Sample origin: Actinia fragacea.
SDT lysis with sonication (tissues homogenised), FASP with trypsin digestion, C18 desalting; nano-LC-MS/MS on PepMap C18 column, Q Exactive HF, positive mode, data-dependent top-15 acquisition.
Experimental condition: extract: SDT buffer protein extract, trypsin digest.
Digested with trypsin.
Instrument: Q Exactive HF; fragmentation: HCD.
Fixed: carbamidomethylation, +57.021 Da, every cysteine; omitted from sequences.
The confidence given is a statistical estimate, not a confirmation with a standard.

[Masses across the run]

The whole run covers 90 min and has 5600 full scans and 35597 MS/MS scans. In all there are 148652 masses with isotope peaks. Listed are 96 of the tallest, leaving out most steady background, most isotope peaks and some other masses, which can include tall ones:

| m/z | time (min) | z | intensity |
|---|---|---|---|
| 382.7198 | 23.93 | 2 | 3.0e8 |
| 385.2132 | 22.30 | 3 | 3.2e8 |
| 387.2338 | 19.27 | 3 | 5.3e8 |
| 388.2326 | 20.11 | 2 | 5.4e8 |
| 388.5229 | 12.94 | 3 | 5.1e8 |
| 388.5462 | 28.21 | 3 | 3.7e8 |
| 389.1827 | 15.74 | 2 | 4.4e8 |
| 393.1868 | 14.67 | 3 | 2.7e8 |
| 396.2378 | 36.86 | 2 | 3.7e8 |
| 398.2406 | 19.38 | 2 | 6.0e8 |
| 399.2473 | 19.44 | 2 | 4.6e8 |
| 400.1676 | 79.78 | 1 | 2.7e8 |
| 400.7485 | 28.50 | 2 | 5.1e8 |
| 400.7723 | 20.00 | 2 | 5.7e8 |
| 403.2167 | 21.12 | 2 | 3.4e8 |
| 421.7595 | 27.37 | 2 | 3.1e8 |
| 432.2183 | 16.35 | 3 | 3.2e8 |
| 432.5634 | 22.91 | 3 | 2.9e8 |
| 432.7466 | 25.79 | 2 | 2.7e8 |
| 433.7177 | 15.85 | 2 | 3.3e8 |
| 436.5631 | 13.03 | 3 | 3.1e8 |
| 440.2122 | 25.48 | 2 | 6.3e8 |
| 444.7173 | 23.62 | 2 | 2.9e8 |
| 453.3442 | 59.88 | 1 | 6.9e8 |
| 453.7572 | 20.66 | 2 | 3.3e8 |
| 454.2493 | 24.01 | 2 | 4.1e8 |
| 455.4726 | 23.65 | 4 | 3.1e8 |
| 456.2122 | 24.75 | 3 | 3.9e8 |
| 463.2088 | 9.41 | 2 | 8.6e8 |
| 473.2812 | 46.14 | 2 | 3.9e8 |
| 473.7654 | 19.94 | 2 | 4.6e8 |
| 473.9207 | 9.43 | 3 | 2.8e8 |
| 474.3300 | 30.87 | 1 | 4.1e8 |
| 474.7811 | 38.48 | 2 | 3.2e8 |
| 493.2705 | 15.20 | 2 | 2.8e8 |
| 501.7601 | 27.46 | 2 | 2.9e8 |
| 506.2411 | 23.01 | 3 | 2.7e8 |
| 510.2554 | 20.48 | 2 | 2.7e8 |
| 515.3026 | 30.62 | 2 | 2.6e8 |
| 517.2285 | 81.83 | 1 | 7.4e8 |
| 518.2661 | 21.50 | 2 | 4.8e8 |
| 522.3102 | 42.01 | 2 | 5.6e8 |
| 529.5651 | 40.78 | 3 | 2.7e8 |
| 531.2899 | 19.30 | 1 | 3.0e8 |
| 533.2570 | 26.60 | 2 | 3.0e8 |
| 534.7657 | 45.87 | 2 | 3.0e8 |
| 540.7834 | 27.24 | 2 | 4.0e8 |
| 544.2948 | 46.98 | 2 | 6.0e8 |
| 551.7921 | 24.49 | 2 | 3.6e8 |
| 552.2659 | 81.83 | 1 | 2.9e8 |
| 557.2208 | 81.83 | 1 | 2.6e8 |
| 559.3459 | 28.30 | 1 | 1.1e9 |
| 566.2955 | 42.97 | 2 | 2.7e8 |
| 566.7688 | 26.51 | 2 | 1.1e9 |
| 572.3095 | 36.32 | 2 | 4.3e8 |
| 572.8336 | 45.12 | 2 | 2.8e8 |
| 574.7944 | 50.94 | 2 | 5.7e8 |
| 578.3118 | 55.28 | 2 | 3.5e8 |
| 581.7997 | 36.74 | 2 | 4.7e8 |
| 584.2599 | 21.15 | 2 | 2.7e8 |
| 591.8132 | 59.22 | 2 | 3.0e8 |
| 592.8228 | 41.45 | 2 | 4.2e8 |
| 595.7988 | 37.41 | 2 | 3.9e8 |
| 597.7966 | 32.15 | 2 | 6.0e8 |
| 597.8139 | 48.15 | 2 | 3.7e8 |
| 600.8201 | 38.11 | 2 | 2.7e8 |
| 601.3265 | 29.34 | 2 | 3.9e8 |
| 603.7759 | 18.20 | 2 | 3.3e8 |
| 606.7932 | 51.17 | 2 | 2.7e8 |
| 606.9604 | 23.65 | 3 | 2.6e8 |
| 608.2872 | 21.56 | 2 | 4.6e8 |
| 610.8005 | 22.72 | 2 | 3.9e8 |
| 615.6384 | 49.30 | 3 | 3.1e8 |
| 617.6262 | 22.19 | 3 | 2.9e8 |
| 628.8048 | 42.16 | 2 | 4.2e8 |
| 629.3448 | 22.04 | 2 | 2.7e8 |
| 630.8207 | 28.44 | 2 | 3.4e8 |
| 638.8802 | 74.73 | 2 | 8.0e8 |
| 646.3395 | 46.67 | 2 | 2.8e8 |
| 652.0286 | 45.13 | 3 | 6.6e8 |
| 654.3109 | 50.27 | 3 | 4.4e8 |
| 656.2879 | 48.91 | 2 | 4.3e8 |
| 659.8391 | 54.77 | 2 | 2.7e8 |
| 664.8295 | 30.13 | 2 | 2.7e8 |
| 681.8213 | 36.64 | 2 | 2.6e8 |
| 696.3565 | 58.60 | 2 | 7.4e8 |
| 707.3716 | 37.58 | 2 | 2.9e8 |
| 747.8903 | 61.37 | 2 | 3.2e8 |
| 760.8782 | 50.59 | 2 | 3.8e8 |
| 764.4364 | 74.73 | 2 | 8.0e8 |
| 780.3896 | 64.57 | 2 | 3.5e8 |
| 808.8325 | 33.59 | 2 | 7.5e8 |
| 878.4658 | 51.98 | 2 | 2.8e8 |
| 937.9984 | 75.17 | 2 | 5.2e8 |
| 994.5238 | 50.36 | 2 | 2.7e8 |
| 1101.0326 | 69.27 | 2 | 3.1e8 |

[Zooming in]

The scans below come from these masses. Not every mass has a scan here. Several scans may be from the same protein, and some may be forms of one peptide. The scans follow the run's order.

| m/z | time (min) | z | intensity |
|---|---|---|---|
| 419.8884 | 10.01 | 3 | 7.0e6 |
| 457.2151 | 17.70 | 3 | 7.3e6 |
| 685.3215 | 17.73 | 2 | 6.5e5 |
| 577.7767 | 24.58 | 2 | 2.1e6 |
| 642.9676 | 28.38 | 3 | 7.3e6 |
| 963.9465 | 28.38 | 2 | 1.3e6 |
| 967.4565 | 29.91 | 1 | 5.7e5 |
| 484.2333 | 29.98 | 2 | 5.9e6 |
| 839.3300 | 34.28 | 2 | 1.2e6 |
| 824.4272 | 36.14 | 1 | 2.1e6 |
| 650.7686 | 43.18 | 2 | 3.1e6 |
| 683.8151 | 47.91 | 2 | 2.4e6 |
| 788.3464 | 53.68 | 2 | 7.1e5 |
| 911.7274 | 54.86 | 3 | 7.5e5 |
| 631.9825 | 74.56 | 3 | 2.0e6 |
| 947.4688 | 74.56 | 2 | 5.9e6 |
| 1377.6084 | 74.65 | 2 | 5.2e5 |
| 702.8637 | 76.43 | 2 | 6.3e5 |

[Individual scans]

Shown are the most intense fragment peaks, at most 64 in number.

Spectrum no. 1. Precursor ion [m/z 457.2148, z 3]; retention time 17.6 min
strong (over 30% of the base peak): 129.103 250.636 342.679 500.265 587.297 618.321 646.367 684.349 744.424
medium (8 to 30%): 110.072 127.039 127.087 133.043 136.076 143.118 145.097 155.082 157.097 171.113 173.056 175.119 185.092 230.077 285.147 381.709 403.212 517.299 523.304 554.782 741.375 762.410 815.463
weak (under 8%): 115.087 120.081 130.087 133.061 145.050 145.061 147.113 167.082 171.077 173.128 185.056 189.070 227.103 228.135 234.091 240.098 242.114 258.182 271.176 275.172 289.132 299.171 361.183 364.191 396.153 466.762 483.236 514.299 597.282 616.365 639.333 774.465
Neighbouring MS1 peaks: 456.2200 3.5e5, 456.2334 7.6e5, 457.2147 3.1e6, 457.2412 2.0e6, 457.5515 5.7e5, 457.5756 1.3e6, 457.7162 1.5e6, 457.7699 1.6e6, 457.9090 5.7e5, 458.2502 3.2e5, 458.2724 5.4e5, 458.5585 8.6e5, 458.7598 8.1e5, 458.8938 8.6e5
Possible peptides:
1) CTSSCKPNLFR (0.90)
From: Deleted in malignant brain tumors 1 protein-like (LOC116299620, A0A6P8IDD0, Actinia tenebrosa)
Fragment annotation: immonium F 120.081; a1 133.043; y1 175.119; a2 234.091; y9++ 554.782; y5 646.367; y6 774.465

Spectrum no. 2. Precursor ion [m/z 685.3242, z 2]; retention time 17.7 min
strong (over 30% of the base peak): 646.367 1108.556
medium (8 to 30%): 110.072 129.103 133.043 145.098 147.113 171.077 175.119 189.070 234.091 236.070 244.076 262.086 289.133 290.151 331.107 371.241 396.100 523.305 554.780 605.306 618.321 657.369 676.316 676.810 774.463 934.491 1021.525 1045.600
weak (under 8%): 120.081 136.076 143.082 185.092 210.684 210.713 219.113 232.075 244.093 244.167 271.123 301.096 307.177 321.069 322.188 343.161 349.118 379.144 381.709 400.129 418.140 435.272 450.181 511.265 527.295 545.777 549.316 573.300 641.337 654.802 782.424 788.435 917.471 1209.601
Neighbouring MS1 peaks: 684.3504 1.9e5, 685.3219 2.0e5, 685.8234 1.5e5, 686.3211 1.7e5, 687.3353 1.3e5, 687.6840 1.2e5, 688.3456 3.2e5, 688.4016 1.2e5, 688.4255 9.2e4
Same neutral mass as scan 1, at another charge and at about the same time. Shared peaks include that scan's y1, y5, y6 and y9++.
Possible peptides:
1) CTSSCKPNLFR (0.99)
From: Deleted in malignant brain tumors 1 protein-like (LOC116299620, A0A6P8IDD0, Actinia tenebrosa)
Fragment annotation: immonium F 120.081; a1 133.043; y1 175.119; a2 234.091; b2-H2O 244.076; b2 262.086; int. CK 289.133; y2 322.188; b3-H2O 331.107; b3 349.118; b4-H2O 418.140; y3 435.272; y8++ 511.265; y9-H2O++ 545.777; y4 549.316; y9++ 554.780; y10++ 605.306; y5 646.367; precursor-H2O++ 676.316; precursor-NH3++ 676.810; y6 774.463; y7-NH3 917.471; y7 934.491; y8 1021.525; y9 1108.556; y10 1209.601

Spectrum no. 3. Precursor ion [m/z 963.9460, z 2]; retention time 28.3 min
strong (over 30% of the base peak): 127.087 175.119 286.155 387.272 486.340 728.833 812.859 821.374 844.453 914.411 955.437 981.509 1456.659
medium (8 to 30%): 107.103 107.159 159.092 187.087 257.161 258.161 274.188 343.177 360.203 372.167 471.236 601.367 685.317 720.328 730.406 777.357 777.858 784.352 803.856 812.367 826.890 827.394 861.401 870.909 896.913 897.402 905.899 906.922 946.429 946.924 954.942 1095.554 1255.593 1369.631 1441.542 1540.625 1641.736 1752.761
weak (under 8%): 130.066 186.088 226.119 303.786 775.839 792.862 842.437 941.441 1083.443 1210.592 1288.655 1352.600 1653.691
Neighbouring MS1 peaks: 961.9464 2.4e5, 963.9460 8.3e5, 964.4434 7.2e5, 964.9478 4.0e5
Possible peptides:
1) VWGQSNCNHNEDVIVR (0.99)
From: Deleted in malignant brain tumors 1 protein-like (LOC116299620, A0A6P8IDD0, Actinia tenebrosa)
Fragment annotation: immonium W 159.092; y1 175.119; int. GQ 186.088; y2-NH3 257.161; a2 258.161; y2 274.188; b2 286.155; b3 343.177; int. WGQ 372.167; y3 387.272; b4 471.236; y4 486.340; y5 601.367; y11++ 685.317; y12++ 728.833; y6 730.406; y13-NH3++ 784.352; y13++ 792.862; y14-H2O++ 812.367; y14-NH3++ 812.859; y14++ 821.374; y7 844.453; y15-NH3++ 905.899; y15++ 914.411; precursor-H2O++ 954.942; precursor-NH3++ 955.437; y8 981.509; b9 1083.443; y9 1095.554; y10 1255.593; y11-NH3 1352.600; y11 1369.631; b12 1441.542; y12 1456.659; b13 1540.625; y14 1641.736; b15 1752.761

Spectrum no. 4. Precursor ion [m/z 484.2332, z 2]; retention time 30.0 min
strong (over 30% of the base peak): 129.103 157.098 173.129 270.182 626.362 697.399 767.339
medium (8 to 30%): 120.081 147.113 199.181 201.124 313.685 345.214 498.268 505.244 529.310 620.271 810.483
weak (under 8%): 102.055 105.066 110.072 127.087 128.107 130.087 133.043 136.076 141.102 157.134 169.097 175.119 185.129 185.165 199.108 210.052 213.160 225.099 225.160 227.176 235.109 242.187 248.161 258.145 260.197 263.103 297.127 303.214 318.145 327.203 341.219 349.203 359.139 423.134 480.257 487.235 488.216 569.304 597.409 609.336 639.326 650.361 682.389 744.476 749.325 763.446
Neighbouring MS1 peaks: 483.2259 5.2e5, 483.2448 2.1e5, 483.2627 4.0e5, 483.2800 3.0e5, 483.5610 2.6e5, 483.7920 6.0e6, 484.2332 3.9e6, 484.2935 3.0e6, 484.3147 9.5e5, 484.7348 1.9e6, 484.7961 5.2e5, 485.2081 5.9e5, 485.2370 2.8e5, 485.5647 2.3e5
Possible peptides:
1) SIFDCPTK (0.99)
From: Deleted in malignant brain tumors 1 protein-like (LOC116299620, A0A6P8IDD0, Actinia tenebrosa)
Fragment annotation: immonium F 120.081; y1-H2O 129.103; y1-NH3 130.087; immonium C(cam) 133.043; y1 147.113; a2 173.129; b2 201.124; y2 248.161; y3-H2O 327.203; y3 345.214; int. CPT 359.139; int. FDC 423.134; y4-H2O 487.235; y4-NH3 488.216; y4 505.244; y5 620.271; y6-H2O 749.325; y6 767.339

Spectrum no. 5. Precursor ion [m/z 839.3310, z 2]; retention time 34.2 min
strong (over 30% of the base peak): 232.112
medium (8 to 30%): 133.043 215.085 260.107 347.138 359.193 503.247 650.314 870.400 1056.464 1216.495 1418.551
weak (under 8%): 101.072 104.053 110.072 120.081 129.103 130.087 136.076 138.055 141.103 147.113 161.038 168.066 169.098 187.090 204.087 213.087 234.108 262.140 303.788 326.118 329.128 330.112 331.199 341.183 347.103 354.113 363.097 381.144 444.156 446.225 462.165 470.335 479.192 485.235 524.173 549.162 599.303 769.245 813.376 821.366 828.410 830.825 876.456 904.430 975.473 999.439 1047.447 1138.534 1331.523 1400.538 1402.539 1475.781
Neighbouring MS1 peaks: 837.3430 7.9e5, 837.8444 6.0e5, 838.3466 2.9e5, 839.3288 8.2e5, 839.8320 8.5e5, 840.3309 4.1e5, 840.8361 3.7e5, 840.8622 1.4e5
Possible peptides:
1) CVSDCGEGYFGSPDK (0.99)
From: Deleted in malignant brain tumors 1 protein-like (LOC116299620, A0A6P8IDD0, Actinia tenebrosa)
Fragment annotation: immonium F 120.081; y1-H2O 129.103; y1-NH3 130.087; a1 133.043; immonium Y 136.076; y1 147.113; int. PD 213.087; a2 232.112; b2 260.107; y2 262.140; b3-H2O 329.128; y3-H2O 341.183; int. CGE 347.103; b3 347.138; y3 359.193; int. SDC 363.097; b4-H2O 444.156; y4 446.225; b4 462.165; y5-H2O 485.235; y5 503.247; y6 650.314; y7 813.376; y8 870.400; y9 999.439; y10 1056.464; y11 1216.495; y12 1331.523; y13-H2O 1400.538; y13 1418.551

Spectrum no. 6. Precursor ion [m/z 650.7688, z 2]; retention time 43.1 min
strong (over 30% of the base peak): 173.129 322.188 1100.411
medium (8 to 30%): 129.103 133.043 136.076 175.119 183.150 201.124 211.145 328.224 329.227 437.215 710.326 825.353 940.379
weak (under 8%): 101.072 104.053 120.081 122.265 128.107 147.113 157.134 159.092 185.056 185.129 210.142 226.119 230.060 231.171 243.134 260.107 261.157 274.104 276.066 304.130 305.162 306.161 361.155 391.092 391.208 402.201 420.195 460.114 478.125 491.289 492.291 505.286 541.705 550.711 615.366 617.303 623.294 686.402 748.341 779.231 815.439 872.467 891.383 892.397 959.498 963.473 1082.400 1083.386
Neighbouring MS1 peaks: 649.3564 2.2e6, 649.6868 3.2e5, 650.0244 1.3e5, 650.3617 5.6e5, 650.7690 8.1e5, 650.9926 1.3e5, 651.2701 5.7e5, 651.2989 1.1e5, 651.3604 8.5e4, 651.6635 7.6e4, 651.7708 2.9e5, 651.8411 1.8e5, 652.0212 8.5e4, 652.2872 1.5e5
Possible peptides:
1) TVCDDSWDFR (0.99)
From: Deleted in malignant brain tumors 1 protein-like (LOC116299620, A0A6P8IDD0, Actinia tenebrosa)
Fragment annotation: immonium F 120.081; immonium C(cam) 133.043; immonium W 159.092; a2 173.129; y1 175.119; b2 201.124; int. VC 260.107; int. CD 276.066; y2-NH3 305.162; y2 322.188; b3 361.155; int. CDD 391.092; y3 437.215; int. CDDS 478.125; y8-H2O++ 541.705; y8++ 550.711; y4 623.294; y5 710.326; y6 825.353; y7 940.379; y8-H2O 1082.400; y8-NH3 1083.386; y8 1100.411

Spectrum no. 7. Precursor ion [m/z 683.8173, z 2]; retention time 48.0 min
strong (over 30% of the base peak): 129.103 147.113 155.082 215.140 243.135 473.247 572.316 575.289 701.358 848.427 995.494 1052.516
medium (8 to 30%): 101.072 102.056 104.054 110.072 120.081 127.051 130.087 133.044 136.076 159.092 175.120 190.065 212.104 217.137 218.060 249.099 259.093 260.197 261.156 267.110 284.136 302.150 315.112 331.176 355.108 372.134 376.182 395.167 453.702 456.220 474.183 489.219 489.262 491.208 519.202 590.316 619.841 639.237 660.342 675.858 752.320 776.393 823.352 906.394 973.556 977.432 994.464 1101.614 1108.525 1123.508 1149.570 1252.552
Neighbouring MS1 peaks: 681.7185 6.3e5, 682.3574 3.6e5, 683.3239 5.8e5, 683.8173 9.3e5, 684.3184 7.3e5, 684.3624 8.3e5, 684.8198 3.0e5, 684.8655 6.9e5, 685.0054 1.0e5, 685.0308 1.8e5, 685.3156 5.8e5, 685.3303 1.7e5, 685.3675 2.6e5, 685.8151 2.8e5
Possible peptides:
1) CGPGFFEVPNSR (0.99)
From: Deleted in malignant brain tumors 1 protein-like (LOC116299620, A0A6P8IDD0, Actinia tenebrosa)
Fragment annotation: immonium E 102.056; immonium F 120.081; a1 133.044; y1 175.120; a2 190.065; int. GPG 212.104; b2 218.060; int. PGF 302.150; b3 315.112; b4 372.134; y4-NH3 456.220; y4 473.247; a5 491.208; b5 519.202; y5 572.316; y10++ 575.289; y6 701.358; y7 848.427; y8 995.494; y9 1052.516; y10 1149.570

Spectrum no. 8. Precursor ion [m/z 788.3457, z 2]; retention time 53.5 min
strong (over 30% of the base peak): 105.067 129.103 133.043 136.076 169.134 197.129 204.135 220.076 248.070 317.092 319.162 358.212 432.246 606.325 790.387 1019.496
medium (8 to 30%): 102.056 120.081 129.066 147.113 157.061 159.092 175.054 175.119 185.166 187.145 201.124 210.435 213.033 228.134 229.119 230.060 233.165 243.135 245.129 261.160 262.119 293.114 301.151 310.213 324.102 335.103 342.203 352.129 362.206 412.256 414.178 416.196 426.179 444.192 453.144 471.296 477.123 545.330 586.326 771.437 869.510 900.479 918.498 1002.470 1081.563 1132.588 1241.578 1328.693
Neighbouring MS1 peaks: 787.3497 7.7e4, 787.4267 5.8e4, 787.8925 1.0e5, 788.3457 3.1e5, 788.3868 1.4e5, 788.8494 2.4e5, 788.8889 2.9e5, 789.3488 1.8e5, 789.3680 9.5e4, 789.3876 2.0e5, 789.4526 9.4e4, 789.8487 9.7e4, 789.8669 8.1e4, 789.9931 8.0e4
Possible peptides:
1) CSSCYEPFLLN(+0.98)GK (0.99)
From: Deleted in malignant brain tumors 1 protein-like (LOC116299620, A0A6P8IDD0, Actinia tenebrosa)
Fragment annotation: immonium E 102.056; immonium F 120.081; y1-H2O 129.103; a1 133.043; immonium Y 136.076; y1 147.113; int. LN(+0.98)-CO 201.124; y2 204.135; a2 220.076; int. LN(+0.98) 229.119; b2-H2O 230.060; int. FL-CO 233.165; int. PF 245.129; b2 248.070; int. FL 261.160; int. YE 293.114; y3-H2O 301.151; b3-H2O 317.092; y3 319.162; int. CY 324.102; b3 335.103; int. LLN(+0.98) 342.203; int. PFL 358.212; y4 432.246; int. CYE 453.144; int. PFLL 471.296; b4-H2O 477.123; y5 545.330; int. PFLLN(+0.98) 586.326; y8-H2O 900.479; y8 918.498; y9 1081.563

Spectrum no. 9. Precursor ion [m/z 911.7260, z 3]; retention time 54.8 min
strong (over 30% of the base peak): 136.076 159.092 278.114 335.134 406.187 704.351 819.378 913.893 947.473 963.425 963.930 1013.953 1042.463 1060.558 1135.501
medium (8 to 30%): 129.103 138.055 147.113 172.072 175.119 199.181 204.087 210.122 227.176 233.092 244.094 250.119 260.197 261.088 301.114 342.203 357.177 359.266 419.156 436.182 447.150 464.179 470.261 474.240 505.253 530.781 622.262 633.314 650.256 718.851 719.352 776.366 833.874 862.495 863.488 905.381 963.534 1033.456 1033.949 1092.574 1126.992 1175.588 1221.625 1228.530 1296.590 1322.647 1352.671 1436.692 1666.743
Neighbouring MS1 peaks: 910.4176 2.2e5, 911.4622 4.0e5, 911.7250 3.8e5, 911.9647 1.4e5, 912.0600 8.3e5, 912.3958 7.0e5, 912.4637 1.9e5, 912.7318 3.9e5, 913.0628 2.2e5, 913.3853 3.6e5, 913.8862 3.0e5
Possible peptides:
1) YNGEWGTVCDDNFDIKDAQVACR (0.99)
From: Deleted in malignant brain tumors 1 protein-like (LOC116299620, A0A6P8IDD0, Actinia tenebrosa)
Fragment annotation: immonium Y 136.076; immonium W 159.092; int. NG 172.072; y1 175.119; a2 250.119; b2-NH3 261.088; b2 278.114; int. NGE 301.114; b3 335.134; y3 406.187; a4 436.182; b4-NH3 447.150; b4 464.179; y8++ 474.240; y4 505.253; y9++ 530.781; a5 622.262; y5 633.314; b5 650.256; y6 704.351; y12++ 718.851; y12++ M+1 719.352; y13++ 776.366; y7 819.378; y14++ 833.874; y15-NH3++ 905.381; y15++ 913.893; y8 947.473; y16++ 963.425; y16++ M+1 963.930; y17++ 1013.953; y18-H2O++ 1033.456; y18-NH3++ 1033.949; y18++ 1042.463; y9 1060.558; y19-NH3++ 1126.992; y19++ 1135.501; y10 1175.588; y21++ 1228.530; y11 1322.647; y12 1436.692; y14 1666.743
Likely interfering peptide: LLDQMEETSTDTVVLK (2+, m/z 911.46): y1 147.113; b2 227.176; y2 260.197; b3 342.203; y3 359.266; b4 470.261; y9 963.534; y10 1092.574; y11 1221.625

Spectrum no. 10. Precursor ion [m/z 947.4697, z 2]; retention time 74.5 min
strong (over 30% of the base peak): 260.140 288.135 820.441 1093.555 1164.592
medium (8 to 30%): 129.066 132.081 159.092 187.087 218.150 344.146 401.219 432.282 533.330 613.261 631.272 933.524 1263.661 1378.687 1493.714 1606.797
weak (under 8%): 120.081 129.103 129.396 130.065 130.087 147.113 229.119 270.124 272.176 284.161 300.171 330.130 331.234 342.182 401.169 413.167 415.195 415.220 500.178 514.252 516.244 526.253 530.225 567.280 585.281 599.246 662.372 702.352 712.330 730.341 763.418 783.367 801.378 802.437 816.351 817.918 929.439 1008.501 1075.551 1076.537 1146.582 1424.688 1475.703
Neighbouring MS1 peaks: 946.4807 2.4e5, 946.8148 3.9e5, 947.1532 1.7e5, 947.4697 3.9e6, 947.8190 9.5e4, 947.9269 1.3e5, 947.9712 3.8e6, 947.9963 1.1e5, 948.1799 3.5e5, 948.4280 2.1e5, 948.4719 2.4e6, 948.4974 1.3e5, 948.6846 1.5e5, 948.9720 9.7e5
Possible peptides:
1) TWLDDVACLGTETTLAK (0.99)
From: Deleted in malignant brain tumors 1 protein-like (LOC116299620, A0A6P8IDD0, Actinia tenebrosa)
Fragment annotation: y1-H2O 129.103; y1-NH3 130.087; y1 147.113; immonium W 159.092; y2 218.150; int. LD 229.119; a2 260.140; b2-H2O 270.124; int. WL-CO 272.176; b2 288.135; int. WL 300.171; int. DDV 330.130; y3 331.234; int. LDD 344.146; int. DDVA 401.169; b3 401.219; int. WLD 415.195; y4 432.282; b4 516.244; int. WLDD 530.225; y5 533.330; b5-H2O 613.261; b5 631.272; y6 662.372; b6-H2O 712.330; b6 730.341; y7 763.418; b7-H2O 783.367; b7 801.378; y8-H2O 802.437; y8 820.441; y9 933.524; y10-H2O 1075.551; y10-NH3 1076.537; y10 1093.555; y11-H2O 1146.582; y11 1164.592; y12 1263.661; y13 1378.687; y14-H2O 1475.703; y14 1493.714; y15 1606.797

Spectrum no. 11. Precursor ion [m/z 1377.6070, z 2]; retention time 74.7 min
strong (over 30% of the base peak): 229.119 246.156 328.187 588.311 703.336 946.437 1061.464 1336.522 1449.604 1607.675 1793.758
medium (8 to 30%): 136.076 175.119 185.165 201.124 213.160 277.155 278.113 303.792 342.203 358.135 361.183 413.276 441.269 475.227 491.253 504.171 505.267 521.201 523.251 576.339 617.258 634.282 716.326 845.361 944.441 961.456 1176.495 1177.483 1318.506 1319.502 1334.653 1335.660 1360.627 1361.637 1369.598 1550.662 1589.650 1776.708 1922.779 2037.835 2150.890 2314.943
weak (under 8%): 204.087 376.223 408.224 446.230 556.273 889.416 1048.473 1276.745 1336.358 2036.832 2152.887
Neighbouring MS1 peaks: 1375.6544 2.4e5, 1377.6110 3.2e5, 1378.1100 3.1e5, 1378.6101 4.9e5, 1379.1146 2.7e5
Possible peptides:
1) VEVLYNNEWGTICDDGWDLNDAR (0.99)
From: Deleted in malignant brain tumors 1 protein-like (LOC116299620, A0A6P8IDD0, Actinia tenebrosa)
Fragment annotation: immonium Y 136.076; y1 175.119; int. VL-CO 185.165; a2 201.124; int. VL 213.160; b2 229.119; y2 246.156; int. LY 277.155; int. YN 278.113; b3 328.187; int. EVL 342.203; int. NNE 358.135; y3 361.183; int. VLY 376.223; a4 413.276; b4 441.269; y4 475.227; int. EVLY 505.267; int. YNNE 521.201; y5 588.311; y6 703.336; y7 889.416; b8-NH3 944.441; y8 946.437; b8 961.456; y9 1061.464; y10 1176.495; y11-H2O 1318.506; y11-NH3 1319.502; y11 1336.522; y12 1449.604; y13 1550.662; y14-H2O 1589.650; y14 1607.675; y15 1793.758; y16 1922.779; y17 2036.832; y17 M+1 2037.835; y18 2150.890

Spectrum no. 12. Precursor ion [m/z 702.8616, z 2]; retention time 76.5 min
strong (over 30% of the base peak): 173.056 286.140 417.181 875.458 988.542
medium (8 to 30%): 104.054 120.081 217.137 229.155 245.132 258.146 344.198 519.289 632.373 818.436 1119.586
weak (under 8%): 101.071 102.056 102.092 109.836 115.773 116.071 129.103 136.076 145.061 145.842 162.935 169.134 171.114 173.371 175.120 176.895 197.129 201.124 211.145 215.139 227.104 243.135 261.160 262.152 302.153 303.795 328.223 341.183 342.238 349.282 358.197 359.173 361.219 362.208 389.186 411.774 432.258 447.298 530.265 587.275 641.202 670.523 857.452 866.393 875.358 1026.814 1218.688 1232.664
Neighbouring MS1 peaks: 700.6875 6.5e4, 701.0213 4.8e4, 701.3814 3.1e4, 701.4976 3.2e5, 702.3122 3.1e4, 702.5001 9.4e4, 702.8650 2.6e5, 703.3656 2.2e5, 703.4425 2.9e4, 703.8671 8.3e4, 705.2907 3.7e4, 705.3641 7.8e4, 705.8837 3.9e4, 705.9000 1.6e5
Possible peptides:
1) (+43.01)-ELMLGDALSAVSR (0.90)
From: Deleted in malignant brain tumors 1 protein-like (LOC116299620, A0A6P8IDD0, Actinia tenebrosa)
Fragment annotation: immonium E 102.056; immonium M 104.054; a1 145.061; int. LG 171.114; b1 173.056; y1 175.120; int. LS 201.124; int. LM-CO 217.137; int. LM 245.132; a2 258.146; y2 262.152; b2 286.140; int. MLG 302.153; y3 361.219; a3 389.186; b3 417.181; y4 432.258; y5 519.289; b4 530.265; y6 632.373; y8 818.436; y9-H2O 857.452; y9 875.458; y10 988.542; y11 1119.586; y12 1232.664

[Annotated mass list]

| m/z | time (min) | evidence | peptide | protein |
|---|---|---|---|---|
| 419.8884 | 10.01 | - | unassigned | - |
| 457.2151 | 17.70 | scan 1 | CTSSCKPNLFR | Deleted in malignant brain tumors 1 protein-like (A0A6P8IDD0) |
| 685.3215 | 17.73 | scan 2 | CTSSCKPNLFR | Deleted in malignant brain tumors 1 protein-like (A0A6P8IDD0) |
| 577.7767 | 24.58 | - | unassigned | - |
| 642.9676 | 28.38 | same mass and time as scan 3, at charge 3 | VWGQSNCNHNEDVIVR | Deleted in malignant brain tumors 1 protein-like (A0A6P8IDD0) |
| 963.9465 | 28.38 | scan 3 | VWGQSNCNHNEDVIVR | Deleted in malignant brain tumors 1 protein-like (A0A6P8IDD0) |
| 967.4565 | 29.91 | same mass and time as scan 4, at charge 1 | SIFDCPTK | Deleted in malignant brain tumors 1 protein-like (A0A6P8IDD0) |
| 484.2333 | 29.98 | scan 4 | SIFDCPTK | Deleted in malignant brain tumors 1 protein-like (A0A6P8IDD0) |
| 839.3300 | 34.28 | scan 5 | CVSDCGEGYFGSPDK | Deleted in malignant brain tumors 1 protein-like (A0A6P8IDD0) |
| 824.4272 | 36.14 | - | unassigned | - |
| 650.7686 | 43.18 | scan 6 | TVCDDSWDFR | Deleted in malignant brain tumors 1 protein-like (A0A6P8IDD0) |
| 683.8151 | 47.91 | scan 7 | CGPGFFEVPNSR | Deleted in malignant brain tumors 1 protein-like (A0A6P8IDD0) |
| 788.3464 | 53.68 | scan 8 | CSSCYEPFLLN(+0.98)GK | Deleted in malignant brain tumors 1 protein-like (A0A6P8IDD0) |
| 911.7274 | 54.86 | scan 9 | YNGEWGTVCDDNFDIKDAQVACR | Deleted in malignant brain tumors 1 protein-like (A0A6P8IDD0) |
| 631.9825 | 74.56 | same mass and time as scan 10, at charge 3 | TWLDDVACLGTETTLAK | Deleted in malignant brain tumors 1 protein-like (A0A6P8IDD0) |
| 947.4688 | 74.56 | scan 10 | TWLDDVACLGTETTLAK | Deleted in malignant brain tumors 1 protein-like (A0A6P8IDD0) |
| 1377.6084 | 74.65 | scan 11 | VEVLYNNEWGTICDDGWDLNDAR | Deleted in malignant brain tumors 1 protein-like (A0A6P8IDD0) |
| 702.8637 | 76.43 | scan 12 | (+43.01)-ELMLGDALSAVSR | Deleted in malignant brain tumors 1 protein-like (A0A6P8IDD0) |

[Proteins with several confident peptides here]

- Scans 1, 2, 3, 4, 5, 6, 7, 8, 9, 10, 11 and 12: 11 peptides of Deleted in malignant brain tumors 1 protein-like (LOC116299620, A0A6P8IDD0, Actinia tenebrosa). These scans cover residues 100-112, 172-184, 246-257, 290-304, 378-387, 430-437, 565-575, 736-751, 883-905, 932-948 and 1112-1134 of its 1963 residues.